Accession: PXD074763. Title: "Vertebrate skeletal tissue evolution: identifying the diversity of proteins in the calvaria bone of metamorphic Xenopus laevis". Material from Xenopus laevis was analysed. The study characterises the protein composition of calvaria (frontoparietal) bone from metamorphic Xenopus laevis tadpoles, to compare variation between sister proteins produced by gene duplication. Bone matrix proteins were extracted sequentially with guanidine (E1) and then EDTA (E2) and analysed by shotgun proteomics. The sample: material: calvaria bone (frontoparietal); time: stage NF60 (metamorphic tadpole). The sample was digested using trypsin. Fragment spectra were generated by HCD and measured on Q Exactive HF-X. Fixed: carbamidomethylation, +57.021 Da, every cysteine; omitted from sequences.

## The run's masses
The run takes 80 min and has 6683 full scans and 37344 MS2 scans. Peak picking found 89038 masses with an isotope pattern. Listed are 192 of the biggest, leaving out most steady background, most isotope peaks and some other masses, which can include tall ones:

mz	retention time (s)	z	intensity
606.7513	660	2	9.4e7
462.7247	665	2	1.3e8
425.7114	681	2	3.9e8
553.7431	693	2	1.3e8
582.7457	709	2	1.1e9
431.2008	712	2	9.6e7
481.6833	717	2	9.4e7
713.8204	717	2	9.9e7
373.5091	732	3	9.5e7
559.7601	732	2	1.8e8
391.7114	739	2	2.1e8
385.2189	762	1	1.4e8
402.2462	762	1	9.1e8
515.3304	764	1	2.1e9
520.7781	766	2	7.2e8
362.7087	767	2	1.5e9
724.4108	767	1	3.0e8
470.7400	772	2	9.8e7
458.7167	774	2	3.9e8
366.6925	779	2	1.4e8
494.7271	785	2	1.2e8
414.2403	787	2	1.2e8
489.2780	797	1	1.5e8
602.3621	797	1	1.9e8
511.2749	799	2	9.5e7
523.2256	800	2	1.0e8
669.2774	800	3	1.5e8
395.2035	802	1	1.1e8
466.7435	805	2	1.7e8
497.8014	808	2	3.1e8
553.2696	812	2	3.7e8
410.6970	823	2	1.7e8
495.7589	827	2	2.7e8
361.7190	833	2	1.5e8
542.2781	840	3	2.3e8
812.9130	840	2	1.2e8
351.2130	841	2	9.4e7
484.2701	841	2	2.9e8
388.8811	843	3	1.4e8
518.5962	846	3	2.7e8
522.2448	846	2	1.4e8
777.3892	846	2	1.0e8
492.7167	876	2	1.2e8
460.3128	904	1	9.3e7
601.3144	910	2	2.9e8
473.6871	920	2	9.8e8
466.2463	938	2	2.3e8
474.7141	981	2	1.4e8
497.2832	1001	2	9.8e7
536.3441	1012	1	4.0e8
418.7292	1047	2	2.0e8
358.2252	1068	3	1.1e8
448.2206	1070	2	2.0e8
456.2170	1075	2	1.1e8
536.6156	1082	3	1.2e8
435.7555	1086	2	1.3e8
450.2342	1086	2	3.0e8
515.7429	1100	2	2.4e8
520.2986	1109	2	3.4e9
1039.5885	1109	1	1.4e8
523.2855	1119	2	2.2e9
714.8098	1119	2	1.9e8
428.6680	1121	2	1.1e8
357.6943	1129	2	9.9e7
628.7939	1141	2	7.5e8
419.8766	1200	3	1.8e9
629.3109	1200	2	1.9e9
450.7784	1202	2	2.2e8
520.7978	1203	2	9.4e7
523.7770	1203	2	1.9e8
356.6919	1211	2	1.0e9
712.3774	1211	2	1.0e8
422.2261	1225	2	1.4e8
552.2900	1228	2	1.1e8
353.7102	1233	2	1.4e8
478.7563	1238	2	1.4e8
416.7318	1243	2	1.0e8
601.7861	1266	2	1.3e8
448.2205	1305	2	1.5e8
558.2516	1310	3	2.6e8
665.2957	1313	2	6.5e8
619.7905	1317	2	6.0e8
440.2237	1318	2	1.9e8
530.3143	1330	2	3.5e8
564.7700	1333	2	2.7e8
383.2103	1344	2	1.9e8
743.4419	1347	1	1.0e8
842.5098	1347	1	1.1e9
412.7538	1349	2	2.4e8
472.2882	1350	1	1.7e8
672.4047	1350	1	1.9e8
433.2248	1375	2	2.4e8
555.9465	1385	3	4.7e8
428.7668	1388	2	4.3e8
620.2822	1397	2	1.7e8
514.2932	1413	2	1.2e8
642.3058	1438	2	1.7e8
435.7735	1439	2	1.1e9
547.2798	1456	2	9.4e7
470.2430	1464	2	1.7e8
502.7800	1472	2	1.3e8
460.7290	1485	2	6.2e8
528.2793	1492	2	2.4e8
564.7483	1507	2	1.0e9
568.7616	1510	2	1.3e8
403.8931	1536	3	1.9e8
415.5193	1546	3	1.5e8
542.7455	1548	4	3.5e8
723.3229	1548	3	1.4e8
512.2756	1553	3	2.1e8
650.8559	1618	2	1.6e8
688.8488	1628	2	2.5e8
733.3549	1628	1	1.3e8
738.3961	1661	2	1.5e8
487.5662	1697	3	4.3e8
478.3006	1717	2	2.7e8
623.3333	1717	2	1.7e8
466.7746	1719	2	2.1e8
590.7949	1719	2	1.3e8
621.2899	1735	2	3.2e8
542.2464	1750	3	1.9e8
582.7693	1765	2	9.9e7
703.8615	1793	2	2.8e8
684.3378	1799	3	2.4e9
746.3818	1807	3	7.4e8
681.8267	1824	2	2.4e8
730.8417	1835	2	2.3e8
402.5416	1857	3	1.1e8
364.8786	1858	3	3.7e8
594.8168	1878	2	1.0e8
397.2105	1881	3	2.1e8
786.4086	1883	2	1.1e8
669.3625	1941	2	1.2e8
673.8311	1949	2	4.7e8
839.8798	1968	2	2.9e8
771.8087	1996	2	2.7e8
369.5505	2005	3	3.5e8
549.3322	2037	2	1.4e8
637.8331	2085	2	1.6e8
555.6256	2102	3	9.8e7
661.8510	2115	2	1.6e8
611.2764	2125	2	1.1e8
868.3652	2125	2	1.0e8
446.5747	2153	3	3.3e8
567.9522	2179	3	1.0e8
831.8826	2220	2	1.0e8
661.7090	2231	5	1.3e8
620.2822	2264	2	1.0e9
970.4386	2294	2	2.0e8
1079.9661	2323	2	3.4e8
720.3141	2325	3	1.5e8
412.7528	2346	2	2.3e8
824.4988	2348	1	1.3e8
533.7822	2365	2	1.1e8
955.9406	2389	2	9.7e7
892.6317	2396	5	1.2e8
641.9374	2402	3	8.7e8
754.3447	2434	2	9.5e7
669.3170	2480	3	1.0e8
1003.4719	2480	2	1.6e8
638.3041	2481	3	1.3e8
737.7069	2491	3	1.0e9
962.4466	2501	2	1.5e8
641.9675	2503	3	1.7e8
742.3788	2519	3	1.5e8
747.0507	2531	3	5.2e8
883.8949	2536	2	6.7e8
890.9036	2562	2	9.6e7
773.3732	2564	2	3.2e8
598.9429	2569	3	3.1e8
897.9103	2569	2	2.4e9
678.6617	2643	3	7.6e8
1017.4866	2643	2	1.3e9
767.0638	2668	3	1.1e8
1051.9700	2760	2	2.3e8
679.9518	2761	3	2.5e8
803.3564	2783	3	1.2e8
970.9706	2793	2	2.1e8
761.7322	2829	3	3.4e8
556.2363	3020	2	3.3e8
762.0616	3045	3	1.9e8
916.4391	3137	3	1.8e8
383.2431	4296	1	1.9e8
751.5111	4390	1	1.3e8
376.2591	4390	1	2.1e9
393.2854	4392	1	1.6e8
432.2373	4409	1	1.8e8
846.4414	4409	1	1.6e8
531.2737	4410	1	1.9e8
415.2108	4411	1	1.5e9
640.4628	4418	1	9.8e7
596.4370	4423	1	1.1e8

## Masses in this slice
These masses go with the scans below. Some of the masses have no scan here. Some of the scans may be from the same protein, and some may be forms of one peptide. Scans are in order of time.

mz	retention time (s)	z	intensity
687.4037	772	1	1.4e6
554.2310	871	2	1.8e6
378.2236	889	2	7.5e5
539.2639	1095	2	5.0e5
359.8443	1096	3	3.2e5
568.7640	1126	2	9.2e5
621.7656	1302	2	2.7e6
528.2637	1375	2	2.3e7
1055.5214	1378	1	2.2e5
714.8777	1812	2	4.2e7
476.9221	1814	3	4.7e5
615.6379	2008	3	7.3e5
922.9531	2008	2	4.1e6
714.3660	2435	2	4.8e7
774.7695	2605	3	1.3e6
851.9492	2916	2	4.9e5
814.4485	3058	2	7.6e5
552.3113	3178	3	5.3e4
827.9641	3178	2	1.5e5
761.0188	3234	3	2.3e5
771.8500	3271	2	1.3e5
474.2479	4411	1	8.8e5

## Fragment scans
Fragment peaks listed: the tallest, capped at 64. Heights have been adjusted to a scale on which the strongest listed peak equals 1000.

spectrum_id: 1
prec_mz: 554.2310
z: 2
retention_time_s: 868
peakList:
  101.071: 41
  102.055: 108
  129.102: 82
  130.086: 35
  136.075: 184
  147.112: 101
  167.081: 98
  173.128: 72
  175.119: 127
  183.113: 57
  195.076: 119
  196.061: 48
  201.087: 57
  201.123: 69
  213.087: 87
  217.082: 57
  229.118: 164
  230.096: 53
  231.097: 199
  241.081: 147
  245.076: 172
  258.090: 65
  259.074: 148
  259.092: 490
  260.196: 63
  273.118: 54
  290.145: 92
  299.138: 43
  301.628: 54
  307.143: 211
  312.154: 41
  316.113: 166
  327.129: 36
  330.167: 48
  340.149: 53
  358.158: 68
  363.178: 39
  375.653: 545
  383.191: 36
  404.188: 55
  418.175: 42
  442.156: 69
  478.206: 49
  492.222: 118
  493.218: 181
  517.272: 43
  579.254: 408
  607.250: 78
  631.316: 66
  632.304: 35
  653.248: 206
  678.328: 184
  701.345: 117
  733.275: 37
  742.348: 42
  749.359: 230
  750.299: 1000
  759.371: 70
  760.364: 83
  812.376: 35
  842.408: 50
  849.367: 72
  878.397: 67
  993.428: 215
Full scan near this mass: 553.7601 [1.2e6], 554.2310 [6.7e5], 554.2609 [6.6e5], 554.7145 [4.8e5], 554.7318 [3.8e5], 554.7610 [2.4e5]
Ranked matches: {"EEVPCSACR": "99%"}
Fragment matches: 750.299 y6 | 375.653 y6 2+ | 259.092 b2 | 653.248 y5 | 231.097 a2 | 493.218 y4 | 229.118 internal EV | 241.081 b2-H2O | 175.119 y1 | 102.055 a1 | 849.367 y7 | 201.123 internal EV-CO | 358.158 b3 | 258.090 internal PC | 340.149 b3-H2O | 230.096 internal PC-CO | 330.167 a3 | 733.275 y6-NH3 | 327.129 y5 2+
Apparently also in the isolation window: LNEAVSGQCK (2+, m/z 553.27): 147.112 y1 | 307.143 y2 | 492.222 y4 | 579.254 y5 | 749.359 y7 | 878.397 y8

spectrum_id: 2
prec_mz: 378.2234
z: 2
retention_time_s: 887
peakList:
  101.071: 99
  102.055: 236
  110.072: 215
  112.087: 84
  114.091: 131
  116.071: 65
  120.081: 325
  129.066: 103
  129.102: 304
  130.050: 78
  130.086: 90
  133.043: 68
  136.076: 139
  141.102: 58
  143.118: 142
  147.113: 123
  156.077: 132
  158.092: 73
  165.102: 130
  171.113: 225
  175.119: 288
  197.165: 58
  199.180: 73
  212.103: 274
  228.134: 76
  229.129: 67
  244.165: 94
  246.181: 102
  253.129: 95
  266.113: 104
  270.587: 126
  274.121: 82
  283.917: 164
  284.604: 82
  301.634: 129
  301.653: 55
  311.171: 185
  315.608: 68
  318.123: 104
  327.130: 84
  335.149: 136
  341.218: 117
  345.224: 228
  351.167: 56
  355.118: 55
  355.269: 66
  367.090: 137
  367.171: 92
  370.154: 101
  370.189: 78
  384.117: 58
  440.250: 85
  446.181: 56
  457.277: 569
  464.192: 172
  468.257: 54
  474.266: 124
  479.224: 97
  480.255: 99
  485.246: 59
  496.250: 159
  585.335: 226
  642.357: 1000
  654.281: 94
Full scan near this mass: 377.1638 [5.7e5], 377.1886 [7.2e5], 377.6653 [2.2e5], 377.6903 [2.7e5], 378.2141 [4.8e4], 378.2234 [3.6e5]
Ranked matches: {"LGGAPNVK": "99%"}
Fragment matches: 642.357 y7 | 457.277 y4 | 129.102 y1-H2O | 585.335 y6 | 171.113 b2 | 311.171 internal PNV | 143.118 a2 | 147.113 y1 | 246.181 y2 | 130.086 y1-NH3 | 440.250 y4-NH3 | 228.134 b3

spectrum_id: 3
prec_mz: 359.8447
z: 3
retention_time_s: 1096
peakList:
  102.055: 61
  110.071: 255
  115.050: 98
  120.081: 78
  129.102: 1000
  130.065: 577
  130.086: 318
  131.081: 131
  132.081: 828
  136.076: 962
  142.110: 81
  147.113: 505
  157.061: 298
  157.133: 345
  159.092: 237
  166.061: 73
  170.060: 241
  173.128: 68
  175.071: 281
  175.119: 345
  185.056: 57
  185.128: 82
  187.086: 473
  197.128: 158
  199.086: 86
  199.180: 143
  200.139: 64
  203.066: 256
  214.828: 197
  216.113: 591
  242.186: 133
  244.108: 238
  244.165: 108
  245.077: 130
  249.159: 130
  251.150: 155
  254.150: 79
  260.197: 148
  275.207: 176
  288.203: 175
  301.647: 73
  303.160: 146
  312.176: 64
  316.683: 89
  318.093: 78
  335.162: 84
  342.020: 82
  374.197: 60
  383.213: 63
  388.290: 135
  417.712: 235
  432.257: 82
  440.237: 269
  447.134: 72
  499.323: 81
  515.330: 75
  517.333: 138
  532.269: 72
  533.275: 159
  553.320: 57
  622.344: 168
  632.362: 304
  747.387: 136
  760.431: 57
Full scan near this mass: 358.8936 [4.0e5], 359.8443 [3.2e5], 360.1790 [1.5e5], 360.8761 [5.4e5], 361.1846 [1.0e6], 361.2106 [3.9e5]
Ranked matches: {"GWSDDELKK": "99%"}
Fragment matches: 129.102 y1-H2O | 216.113 a2 | 147.113 y1 | 130.086 y1-NH3 | 632.362 y5 | 244.108 b2 | 159.092 immonium W | 417.712 y7 2+ | 275.207 y2 | 517.333 y4 | 747.387 y6 | 388.290 y3 | 316.683 y5 2+ | 499.323 y4-H2O | 318.093 internal SDD | 447.134 internal SDDE | 102.055 immonium E | 374.197 y6 2+

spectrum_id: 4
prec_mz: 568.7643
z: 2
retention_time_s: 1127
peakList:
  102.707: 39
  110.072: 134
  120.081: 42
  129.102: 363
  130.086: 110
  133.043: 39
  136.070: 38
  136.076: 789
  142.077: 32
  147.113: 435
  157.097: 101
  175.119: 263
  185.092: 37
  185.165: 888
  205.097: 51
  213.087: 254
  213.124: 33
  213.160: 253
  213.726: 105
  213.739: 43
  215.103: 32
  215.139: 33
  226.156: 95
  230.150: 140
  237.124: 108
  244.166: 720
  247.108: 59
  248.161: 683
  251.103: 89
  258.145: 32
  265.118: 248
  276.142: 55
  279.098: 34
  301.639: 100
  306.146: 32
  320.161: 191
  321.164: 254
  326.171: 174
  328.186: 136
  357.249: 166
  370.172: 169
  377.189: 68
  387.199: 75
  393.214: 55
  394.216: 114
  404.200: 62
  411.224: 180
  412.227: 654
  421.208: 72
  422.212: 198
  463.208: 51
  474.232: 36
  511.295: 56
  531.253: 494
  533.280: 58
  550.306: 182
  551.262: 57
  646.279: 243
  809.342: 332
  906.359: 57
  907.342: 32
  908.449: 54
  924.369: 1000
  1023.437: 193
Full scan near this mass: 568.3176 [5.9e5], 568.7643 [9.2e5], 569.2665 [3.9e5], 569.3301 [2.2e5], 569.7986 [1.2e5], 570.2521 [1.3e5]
Ranked matches: {"IVDYDGSPDR": "99%"}
Fragment matches: 924.369 y8 | 185.165 a2 | 136.076 immonium Y | 531.253 y5 | 809.342 y7 | 175.119 y1 | 213.087 internal PD | 213.160 b2 | 646.279 y6 | 1023.437 y9 | 370.172 y3-NH3 | 328.186 b3 | 157.097 internal SP-CO | 251.103 internal DY-CO | 387.199 y3 | 906.359 y8-H2O | 185.092 internal SP | 474.232 y4 | 279.098 internal DY | 215.103 internal VD | 907.342 y8-NH3

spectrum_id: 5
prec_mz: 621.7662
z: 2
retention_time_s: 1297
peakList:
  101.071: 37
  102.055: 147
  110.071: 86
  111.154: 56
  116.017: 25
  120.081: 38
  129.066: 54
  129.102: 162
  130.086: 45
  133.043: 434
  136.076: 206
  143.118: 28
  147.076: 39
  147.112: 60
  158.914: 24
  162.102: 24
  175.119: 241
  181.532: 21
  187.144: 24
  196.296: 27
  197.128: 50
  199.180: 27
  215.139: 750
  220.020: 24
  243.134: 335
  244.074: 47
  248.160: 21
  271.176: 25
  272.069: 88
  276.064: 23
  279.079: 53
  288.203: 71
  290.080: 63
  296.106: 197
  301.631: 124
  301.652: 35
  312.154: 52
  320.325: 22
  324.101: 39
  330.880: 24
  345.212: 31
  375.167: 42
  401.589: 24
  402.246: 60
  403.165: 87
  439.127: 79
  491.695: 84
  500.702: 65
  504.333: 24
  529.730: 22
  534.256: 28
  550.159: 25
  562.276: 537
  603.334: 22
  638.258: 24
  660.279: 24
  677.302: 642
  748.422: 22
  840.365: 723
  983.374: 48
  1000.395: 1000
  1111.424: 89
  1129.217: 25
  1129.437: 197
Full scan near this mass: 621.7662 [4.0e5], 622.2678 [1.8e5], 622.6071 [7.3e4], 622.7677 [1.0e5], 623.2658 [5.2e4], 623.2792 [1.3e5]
Ranked matches: {"LECYDCNIR": "99%"}
Fragment matches: 1000.395 y7 | 215.139 a2 | 840.365 y6 | 677.302 y5 | 562.276 y4 | 133.043 immonium C(cam) | 243.134 b2 | 175.119 y1 | 136.076 immonium Y | 296.106 internal CY-CO | 1129.437 y8 | 102.055 immonium E | 1111.424 y8-H2O | 272.069 internal EC-H2O | 403.165 b3 | 491.695 y7-H2O 2+ | 439.127 internal CYD | 288.203 y2 | 500.702 y7 2+ | 290.080 internal EC | 402.246 y3 | 983.374 y7-NH3 | 375.167 a3 | 324.101 internal CY | 271.176 y2-NH3 | 660.279 y5-NH3 | 276.064 internal DC

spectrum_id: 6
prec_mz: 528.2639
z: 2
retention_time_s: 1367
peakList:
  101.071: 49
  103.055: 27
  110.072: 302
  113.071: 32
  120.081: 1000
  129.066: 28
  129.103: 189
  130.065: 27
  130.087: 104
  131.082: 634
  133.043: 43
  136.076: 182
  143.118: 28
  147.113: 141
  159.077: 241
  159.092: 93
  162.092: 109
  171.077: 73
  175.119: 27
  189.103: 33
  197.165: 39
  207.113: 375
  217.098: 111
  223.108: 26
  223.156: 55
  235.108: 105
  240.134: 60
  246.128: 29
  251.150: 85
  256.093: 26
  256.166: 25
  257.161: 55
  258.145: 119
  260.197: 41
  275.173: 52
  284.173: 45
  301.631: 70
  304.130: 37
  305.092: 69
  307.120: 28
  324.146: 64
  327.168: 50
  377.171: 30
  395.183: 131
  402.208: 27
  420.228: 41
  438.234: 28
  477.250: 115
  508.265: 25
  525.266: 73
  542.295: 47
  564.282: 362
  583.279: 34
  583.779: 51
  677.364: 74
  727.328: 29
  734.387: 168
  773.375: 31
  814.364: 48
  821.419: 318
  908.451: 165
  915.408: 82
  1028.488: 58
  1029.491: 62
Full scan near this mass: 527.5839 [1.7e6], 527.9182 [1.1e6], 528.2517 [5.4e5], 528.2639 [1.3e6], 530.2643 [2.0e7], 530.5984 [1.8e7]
Ranked matches: {"FSSGISGCIK": "99%"}
Fragment matches: 120.081 immonium F | 207.113 a2 | 564.282 y5 | 821.419 y8 | 129.103 y1-H2O | 734.387 y7 | 908.451 y9 | 147.113 y1 | 258.145 internal SGI | 477.250 y4 | 217.098 b2-H2O | 235.108 b2 | 130.087 y1-NH3 | 677.364 y6 | 305.092 internal SGC | 240.134 internal SGI-H2O | 133.043 immonium C(cam) | 260.197 y2 | 420.228 y3 | 304.130 b3-H2O | 402.208 y8-H2O 2+
Apparently also in the isolation window: SAAWHLTSSDSYQK (3+, m/z 527.58): 159.077 b2 | 275.173 y2 | 438.234 y3 | 525.266 y4 | 727.328 y6 | 814.364 y7 | 915.408 y8 | 1028.488 y9

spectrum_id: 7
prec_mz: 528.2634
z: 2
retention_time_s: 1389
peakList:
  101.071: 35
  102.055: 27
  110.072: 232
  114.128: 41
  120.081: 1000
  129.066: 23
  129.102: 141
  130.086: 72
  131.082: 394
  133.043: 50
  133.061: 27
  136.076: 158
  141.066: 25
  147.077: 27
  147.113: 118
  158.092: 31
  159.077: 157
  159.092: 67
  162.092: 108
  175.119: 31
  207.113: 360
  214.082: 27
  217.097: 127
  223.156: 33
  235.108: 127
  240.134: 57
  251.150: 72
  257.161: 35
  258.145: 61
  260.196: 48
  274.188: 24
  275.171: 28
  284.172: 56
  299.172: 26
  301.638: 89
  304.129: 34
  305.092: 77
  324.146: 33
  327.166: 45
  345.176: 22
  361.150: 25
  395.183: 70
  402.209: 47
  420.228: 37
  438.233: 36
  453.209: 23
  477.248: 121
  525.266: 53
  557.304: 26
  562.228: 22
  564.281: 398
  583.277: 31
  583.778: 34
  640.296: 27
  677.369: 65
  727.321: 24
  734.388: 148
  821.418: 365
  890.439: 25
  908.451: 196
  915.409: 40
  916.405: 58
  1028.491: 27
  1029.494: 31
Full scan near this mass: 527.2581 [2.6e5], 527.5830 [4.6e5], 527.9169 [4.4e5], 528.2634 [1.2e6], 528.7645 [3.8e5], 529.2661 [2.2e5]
Same precursor as scan 6 and at about the same time. Recurring here: that scan's y2, y3, y4, y5, y6, y7, y8 and y9.
Ranked matches: {"FSSGISGCIK": "99%"}
Fragment matches: 120.081 immonium F | 564.281 y5 | 821.418 y8 | 207.113 a2 | 908.451 y9 | 734.388 y7 | 129.102 y1-H2O | 217.097 b2-H2O | 235.108 b2 | 477.248 y4 | 147.113 y1 | 305.092 internal SGC | 130.086 y1-NH3 | 677.369 y6 | 258.145 internal SGI | 240.134 internal SGI-H2O | 133.043 immonium C(cam) | 260.196 y2 | 402.209 y8-H2O 2+ | 420.228 y3 | 304.129 b3-H2O | 361.150 b4-H2O | 890.439 y9-H2O | 345.176 internal SSGI
Apparently also in the isolation window: SAAWHLTSSDSYQK (3+, m/z 527.58): 159.077 b2 | 275.171 y2 | 438.233 y3 | 525.266 y4 | 640.296 y5 | 727.321 y6 | 915.409 y8 | 1028.491 y9

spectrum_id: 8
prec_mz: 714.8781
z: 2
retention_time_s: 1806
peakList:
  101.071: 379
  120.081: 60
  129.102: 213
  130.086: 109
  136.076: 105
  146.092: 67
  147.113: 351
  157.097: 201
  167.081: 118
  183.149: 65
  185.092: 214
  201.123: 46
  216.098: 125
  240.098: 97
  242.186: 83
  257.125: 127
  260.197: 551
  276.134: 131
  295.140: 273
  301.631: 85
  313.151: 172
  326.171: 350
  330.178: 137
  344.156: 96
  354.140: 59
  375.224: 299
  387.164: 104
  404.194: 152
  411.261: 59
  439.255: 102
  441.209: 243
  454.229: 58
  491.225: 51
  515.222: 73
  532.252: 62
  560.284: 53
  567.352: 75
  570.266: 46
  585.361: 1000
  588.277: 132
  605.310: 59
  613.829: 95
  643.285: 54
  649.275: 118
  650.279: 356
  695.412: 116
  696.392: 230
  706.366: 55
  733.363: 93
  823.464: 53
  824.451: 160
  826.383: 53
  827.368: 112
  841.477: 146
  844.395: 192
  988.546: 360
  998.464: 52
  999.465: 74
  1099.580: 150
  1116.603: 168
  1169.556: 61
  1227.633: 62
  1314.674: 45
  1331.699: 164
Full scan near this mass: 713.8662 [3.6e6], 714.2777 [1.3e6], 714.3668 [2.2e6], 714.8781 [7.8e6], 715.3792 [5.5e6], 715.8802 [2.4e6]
Ranked matches: {"PSQQFQQPIDLK": "99%"}
Fragment matches: 585.361 y5 | 260.197 y2 | 101.071 immonium Q | 988.546 y8 | 147.113 y1 | 326.171 internal PID | 375.224 y3 | 295.140 b3-H2O | 441.209 b4 | 696.392 y6-NH3 | 185.092 b2 | 129.102 y1-H2O | 157.097 a2 | 844.395 b7 | 313.151 b3 | 1116.603 y9 | 1331.699 y11 | 824.451 y7-NH3 | 404.194 internal QQF | 1099.580 y9-NH3 | 841.477 y7 | 588.277 b5 | 276.134 internal QF | 257.125 internal QQ | 216.098 internal SQ | 167.081 b2-H2O | 695.412 y6-H2O | 827.368 b7-NH3 | 130.086 y1-NH3 | 439.255 internal PIDL | 344.156 internal SQQ | 613.829 y10-H2O 2+ | 242.186 y2-H2O | 567.352 y5-H2O | 532.252 internal QQFQ | 1227.633 y10-NH3 | 1169.556 b10 | 120.081 immonium F | 454.229 internal QPID | 706.366 precursor-NH3 2+ | 823.464 y7-H2O | 826.383 b7-H2O | 560.284 a5 | 491.225 internal SQQF | 570.266 b5-H2O | 1314.674 y11-NH3

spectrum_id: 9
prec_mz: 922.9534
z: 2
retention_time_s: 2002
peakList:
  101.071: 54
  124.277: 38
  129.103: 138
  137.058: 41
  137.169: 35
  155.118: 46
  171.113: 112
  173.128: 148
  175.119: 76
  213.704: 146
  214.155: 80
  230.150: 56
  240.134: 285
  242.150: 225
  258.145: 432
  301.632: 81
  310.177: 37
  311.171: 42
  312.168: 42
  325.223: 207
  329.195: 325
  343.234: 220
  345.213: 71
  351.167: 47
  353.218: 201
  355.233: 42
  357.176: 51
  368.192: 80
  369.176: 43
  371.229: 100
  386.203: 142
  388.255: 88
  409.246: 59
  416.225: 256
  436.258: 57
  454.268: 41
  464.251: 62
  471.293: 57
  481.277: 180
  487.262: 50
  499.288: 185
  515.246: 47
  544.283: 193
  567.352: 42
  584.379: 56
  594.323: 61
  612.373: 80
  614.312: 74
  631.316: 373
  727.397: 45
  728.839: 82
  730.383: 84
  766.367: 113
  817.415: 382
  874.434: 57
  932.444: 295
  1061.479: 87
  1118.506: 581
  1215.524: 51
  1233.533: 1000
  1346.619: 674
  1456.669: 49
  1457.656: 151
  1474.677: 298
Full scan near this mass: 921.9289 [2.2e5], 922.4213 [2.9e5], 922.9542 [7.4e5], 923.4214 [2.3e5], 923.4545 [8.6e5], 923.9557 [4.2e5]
Ranked matches: {"LGSIQIDGEDSVSGASPGR": "99%"}
Fragment matches: 1233.533 y13 | 1346.619 y14 | 1118.506 y12 | 258.145 b3 | 817.415 y9 | 631.316 y7 | 329.195 y3 | 1474.677 y15 | 932.444 y10 | 240.134 b3-H2O | 416.225 y4 | 242.150 internal IQ | 343.234 a4 | 353.218 b4-H2O | 544.283 y6 | 499.288 b5 | 481.277 b5-H2O | 1457.656 y15-NH3 | 386.203 internal GSIQ | 171.113 b2 | 371.229 b4 | 1061.479 y11 | 730.383 y8 | 728.839 y15-H2O 2+ | 612.373 b6 | 214.155 internal IQ-CO | 175.119 y1 | 471.293 a5 | 584.379 a6 | 230.150 a3 | 101.071 immonium Q | 357.176 internal QID | 1215.524 y13-H2O | 487.262 y5 | 1456.669 y15-H2O | 727.397 b7 | 312.168 y3-NH3 | 355.233 internal IQI

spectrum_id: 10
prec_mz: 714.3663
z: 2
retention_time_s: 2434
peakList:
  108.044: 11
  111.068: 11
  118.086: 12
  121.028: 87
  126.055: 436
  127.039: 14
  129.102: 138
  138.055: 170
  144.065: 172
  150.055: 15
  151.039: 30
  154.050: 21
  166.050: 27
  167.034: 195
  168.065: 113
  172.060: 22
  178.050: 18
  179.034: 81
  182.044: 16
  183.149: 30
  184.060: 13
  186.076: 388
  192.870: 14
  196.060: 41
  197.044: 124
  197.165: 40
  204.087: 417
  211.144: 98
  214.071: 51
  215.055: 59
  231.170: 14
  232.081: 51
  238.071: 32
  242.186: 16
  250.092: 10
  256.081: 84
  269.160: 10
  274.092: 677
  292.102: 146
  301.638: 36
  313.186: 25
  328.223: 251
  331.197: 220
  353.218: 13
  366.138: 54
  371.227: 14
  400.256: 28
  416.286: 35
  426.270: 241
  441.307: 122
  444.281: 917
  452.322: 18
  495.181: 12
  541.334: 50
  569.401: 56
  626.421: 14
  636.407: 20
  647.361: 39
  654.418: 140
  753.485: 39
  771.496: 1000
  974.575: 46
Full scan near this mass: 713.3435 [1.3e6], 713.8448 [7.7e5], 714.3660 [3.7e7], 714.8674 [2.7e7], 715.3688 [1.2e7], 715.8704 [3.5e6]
Ranked matches: unassigned

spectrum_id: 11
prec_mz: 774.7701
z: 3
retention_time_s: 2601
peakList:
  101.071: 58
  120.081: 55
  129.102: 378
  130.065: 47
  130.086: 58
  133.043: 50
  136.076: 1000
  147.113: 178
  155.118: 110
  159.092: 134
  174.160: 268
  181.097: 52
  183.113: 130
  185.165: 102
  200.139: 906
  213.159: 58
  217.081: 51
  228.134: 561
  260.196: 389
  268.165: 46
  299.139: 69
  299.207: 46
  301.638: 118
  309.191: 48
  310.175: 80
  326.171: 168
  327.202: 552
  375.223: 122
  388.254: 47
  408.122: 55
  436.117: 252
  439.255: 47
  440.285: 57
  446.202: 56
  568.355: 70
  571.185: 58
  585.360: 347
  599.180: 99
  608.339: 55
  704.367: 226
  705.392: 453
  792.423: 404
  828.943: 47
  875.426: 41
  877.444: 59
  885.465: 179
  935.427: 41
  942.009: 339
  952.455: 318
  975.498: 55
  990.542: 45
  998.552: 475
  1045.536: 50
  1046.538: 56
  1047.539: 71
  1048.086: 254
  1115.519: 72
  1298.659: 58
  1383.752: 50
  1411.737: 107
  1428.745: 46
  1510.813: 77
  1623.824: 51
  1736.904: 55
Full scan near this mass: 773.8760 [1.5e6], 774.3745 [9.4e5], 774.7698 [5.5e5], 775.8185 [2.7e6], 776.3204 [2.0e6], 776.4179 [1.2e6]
Against scan 8, the neutral mass is about 893.55 Da heavier. Recurring here: scan 8's y1, y2, y3 and y5.
Ranked matches: {"NLVILNARPSQQFQQPIDLK": "90%"}
Fragment matches: 200.139 a2 | 228.134 b2 | 327.202 b3 | 998.552 y17 2+ | 260.196 y2 | 129.102 y1-H2O | 585.360 y5 | 942.009 y16 2+ | 1048.086 y18 2+ | 885.465 y15 2+ | 147.113 y1 | 326.171 internal PID | 375.223 y3 | 185.165 internal LV-CO | 310.175 b3-NH3 | 213.159 internal LV | 101.071 immonium Q | 130.086 y1-NH3 | 440.285 b4 | 120.081 immonium F | 309.191 b3-H2O | 439.255 internal PIDL | 299.207 a3 | 1428.745 y12

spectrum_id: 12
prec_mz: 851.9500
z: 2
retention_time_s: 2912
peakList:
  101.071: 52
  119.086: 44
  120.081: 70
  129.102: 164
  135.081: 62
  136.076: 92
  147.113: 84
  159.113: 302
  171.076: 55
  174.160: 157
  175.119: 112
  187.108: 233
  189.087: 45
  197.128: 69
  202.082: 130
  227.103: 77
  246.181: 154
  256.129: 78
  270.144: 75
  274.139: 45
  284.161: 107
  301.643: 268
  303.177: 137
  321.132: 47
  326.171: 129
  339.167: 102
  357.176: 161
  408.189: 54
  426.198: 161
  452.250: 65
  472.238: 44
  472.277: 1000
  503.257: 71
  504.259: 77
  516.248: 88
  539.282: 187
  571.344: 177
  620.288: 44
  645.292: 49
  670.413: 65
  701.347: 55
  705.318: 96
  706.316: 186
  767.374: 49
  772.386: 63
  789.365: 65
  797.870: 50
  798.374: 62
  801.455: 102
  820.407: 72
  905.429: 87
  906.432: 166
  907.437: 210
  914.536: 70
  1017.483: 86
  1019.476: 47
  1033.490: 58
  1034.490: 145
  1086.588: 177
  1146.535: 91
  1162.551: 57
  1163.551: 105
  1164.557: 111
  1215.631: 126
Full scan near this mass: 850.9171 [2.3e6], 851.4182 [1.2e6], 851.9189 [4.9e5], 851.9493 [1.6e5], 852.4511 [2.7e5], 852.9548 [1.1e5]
Ranked matches: {"SVSTLEGDIMVVPEVK": "99%"}
Fragment matches: 472.277 y4 | 159.113 a2 | 187.108 b2 | 1086.588 y10 | 571.344 y5 | 129.102 y1-H2O | 357.176 b4-H2O | 246.181 y2 | 326.171 internal VPE | 1215.631 y11 | 801.455 y7 | 147.113 y1 | 256.129 b3-H2O | 914.536 y8 | 789.365 b8 | 670.413 y6 | 1033.490 b10 | 274.139 b3

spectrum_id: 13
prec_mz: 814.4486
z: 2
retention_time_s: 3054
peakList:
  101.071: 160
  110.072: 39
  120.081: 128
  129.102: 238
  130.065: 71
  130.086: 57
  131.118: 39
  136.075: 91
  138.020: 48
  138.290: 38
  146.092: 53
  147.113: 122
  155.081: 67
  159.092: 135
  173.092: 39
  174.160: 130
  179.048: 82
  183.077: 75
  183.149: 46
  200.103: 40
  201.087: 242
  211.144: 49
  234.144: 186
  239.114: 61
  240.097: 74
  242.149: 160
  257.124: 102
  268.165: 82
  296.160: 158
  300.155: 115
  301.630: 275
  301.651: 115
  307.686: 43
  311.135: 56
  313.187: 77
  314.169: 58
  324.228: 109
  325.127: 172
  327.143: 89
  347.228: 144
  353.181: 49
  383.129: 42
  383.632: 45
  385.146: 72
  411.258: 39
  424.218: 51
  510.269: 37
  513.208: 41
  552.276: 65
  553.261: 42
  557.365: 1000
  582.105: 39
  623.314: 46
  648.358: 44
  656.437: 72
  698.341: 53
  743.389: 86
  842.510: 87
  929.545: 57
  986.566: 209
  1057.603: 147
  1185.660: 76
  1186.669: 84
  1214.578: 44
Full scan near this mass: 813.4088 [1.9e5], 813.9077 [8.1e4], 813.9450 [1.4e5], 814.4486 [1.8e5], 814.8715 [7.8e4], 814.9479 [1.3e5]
Ranked matches: {"EALQQAGSWVPLLSK selected as M+1": "99%"}
Fragment matches: 557.365 y5 | 201.087 b2 | 129.102 y1-H2O | 986.566 y9 | 234.144 y2 | 101.071 immonium Q | 242.149 internal LQ | 296.160 b3-H2O | 1057.603 y10 | 347.228 y3 | 159.092 immonium W | 147.113 y1 | 324.228 internal PLL | 257.124 internal QQ | 842.510 y7 | 1186.669 y11 13C | 313.187 internal ALQ | 1185.660 y11 | 183.077 b2-H2O | 656.437 y6 | 552.276 b5-H2O | 314.169 b3 | 130.086 y1-NH3 | 929.545 y8 | 698.341 b7 | 424.218 b4-H2O | 211.144 internal PL | 623.314 b6-H2O | 183.149 internal PL-CO | 648.358 y12-H2O 2+ | 553.261 b5-NH3 | 200.103 internal QA | 173.092 a2 | 411.258 internal PLLS

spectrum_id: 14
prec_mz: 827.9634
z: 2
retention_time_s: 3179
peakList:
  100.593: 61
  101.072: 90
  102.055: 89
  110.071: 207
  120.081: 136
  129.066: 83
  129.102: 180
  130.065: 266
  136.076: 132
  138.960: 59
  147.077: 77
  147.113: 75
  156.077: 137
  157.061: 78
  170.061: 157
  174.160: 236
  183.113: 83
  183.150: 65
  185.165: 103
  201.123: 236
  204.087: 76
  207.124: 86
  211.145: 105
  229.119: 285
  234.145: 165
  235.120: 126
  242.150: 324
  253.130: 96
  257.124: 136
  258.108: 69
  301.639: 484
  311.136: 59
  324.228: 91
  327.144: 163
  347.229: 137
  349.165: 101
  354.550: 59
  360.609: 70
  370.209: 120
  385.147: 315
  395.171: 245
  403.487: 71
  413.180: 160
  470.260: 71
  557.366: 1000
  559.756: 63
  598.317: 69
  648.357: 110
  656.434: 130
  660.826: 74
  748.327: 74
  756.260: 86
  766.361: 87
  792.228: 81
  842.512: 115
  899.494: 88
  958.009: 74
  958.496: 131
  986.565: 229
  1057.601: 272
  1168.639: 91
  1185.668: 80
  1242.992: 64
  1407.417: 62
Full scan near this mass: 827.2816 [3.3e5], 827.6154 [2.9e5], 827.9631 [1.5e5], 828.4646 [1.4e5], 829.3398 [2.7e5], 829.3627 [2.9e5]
Ranked matches: {"EVLQQAGSWVPLLSK": "99%"}
Fragment matches: 557.366 y5 | 229.119 b2 | 1057.601 y10 | 201.123 a2 | 986.565 y9 | 129.102 y1-H2O | 234.145 y2 | 347.229 y3 | 257.124 internal QAG | 656.434 y6 | 370.209 internal LQQ | 842.512 y7 | 648.357 y12-H2O 2+ | 1168.639 y11-NH3 | 324.228 internal PLL | 101.072 immonium Q | 102.055 a1 | 1185.668 y11 | 147.113 y1 | 470.260 b4 | 598.317 b5

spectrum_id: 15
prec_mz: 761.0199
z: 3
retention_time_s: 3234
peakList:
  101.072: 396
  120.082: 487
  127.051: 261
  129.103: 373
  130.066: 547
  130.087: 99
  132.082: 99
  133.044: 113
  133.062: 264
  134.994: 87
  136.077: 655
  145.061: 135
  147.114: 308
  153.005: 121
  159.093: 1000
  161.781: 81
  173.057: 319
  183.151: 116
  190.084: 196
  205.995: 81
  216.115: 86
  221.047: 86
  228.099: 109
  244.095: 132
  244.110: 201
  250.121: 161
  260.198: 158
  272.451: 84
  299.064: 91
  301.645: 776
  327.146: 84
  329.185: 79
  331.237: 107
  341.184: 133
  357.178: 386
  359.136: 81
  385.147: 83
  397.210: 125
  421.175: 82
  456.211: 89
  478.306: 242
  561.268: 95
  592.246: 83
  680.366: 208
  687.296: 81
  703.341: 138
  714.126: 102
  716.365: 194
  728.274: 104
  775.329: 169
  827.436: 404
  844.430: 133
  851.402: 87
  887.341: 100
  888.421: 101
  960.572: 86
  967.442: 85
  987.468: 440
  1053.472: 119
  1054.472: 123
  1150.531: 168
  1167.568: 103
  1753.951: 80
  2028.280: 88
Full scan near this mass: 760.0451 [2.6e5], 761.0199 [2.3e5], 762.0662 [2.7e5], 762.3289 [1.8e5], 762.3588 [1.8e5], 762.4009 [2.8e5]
Ranked matches: {"GDPDKDFLQNYCFSDFALK selected as M+1": "85%"}
Fragment matches: 136.077 immonium Y | 120.082 immonium F | 987.468 y8 | 827.436 y7 | 101.072 immonium Q | 129.103 y1-H2O | 173.057 b2 | 147.114 y1 | 478.306 y4 | 680.366 y6 | 716.365 internal PDKDFL | 775.329 b7 | 1150.531 y9 | 260.198 y2 | 703.341 y17 3+ | 145.061 a2 | 341.184 internal PDK | 133.044 immonium C(cam) | 331.237 y3 | 888.421 b8 | 130.087 y1-NH3 | 456.211 internal DPDK | 421.175 internal SDFA

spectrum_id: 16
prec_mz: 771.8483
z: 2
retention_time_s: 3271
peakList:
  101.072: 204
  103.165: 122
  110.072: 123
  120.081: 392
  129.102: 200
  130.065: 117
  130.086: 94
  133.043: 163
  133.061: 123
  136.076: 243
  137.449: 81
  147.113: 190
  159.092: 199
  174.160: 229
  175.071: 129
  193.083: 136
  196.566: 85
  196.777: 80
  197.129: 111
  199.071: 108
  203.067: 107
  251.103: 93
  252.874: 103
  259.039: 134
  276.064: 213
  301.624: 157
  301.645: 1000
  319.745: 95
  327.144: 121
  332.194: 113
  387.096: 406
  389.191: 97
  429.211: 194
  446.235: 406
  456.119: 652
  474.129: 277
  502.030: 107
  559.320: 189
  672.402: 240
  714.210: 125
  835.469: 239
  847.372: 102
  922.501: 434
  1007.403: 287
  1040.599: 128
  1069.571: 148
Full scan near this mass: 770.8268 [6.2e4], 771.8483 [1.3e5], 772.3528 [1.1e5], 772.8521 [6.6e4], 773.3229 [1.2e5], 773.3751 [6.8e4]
Ranked matches: no confident match

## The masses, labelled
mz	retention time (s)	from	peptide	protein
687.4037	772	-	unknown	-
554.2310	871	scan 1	EEVPCSACR	sfrpx.S
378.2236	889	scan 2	LGGAPNVK	hspg2.L
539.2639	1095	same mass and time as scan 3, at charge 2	GWSDDELKK	sfrpx.S
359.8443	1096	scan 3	GWSDDELKK	sfrpx.S
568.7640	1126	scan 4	IVDYDGSPDR	Tfp4 (A0A3S5HJM2)
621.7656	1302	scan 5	LECYDCNIR	Tfp4 (A0A3S5HJM2)
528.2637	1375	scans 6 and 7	FSSGISGCIK	hspg2.L
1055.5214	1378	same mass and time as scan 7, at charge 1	FSSGISGCIK	hspg2.L
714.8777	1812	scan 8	PSQQFQQPIDLK	hspg2.L
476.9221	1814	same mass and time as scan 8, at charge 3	PSQQFQQPIDLK	hspg2.L
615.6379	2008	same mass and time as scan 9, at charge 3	LGSIQIDGEDSVSGASPGR	hspg2.L
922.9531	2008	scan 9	LGSIQIDGEDSVSGASPGR	hspg2.L
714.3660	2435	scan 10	unknown	-
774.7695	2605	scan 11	NLVILNARPSQQFQQPIDLK	hspg2.L
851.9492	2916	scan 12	SVSTLEGDIMVVPEVK	sfrpx.S
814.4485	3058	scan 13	EALQQAGSWVPLLSK selected as M+1	sfrpx.S
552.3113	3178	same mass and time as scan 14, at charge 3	EVLQQAGSWVPLLSK	a variant or close relative of sfrpx.S
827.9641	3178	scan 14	EVLQQAGSWVPLLSK	a variant or close relative of sfrpx.S
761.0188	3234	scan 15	GDPDKDFLQNYCFSDFALK selected as M+1	a variant or close relative of sfrpx.S
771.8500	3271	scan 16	unknown	-
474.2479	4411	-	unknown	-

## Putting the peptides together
- Scans 1, 3, 12, 13, 14 and 15: 6 peptides of Secreted frizzled-related protein 2 (sfrpx.S, A0A8J1MBY1) or of its close relatives.
- Scans 2, 6, 7, 8, 9 and 11: 5 peptides of Basement membrane-specific heparan sulfate proteoglycan core protein (hspg2.L, A0A8J1L8G7). These scans cover residues 4427-4445, 4457-4464 and 4471-4500 of its 4514 residues.
- Scans 4 and 5: 2 peptides of Tfp4 (A0A3S5HJM2). These scans cover residues 25-33 and 57-66 of its 112 residues.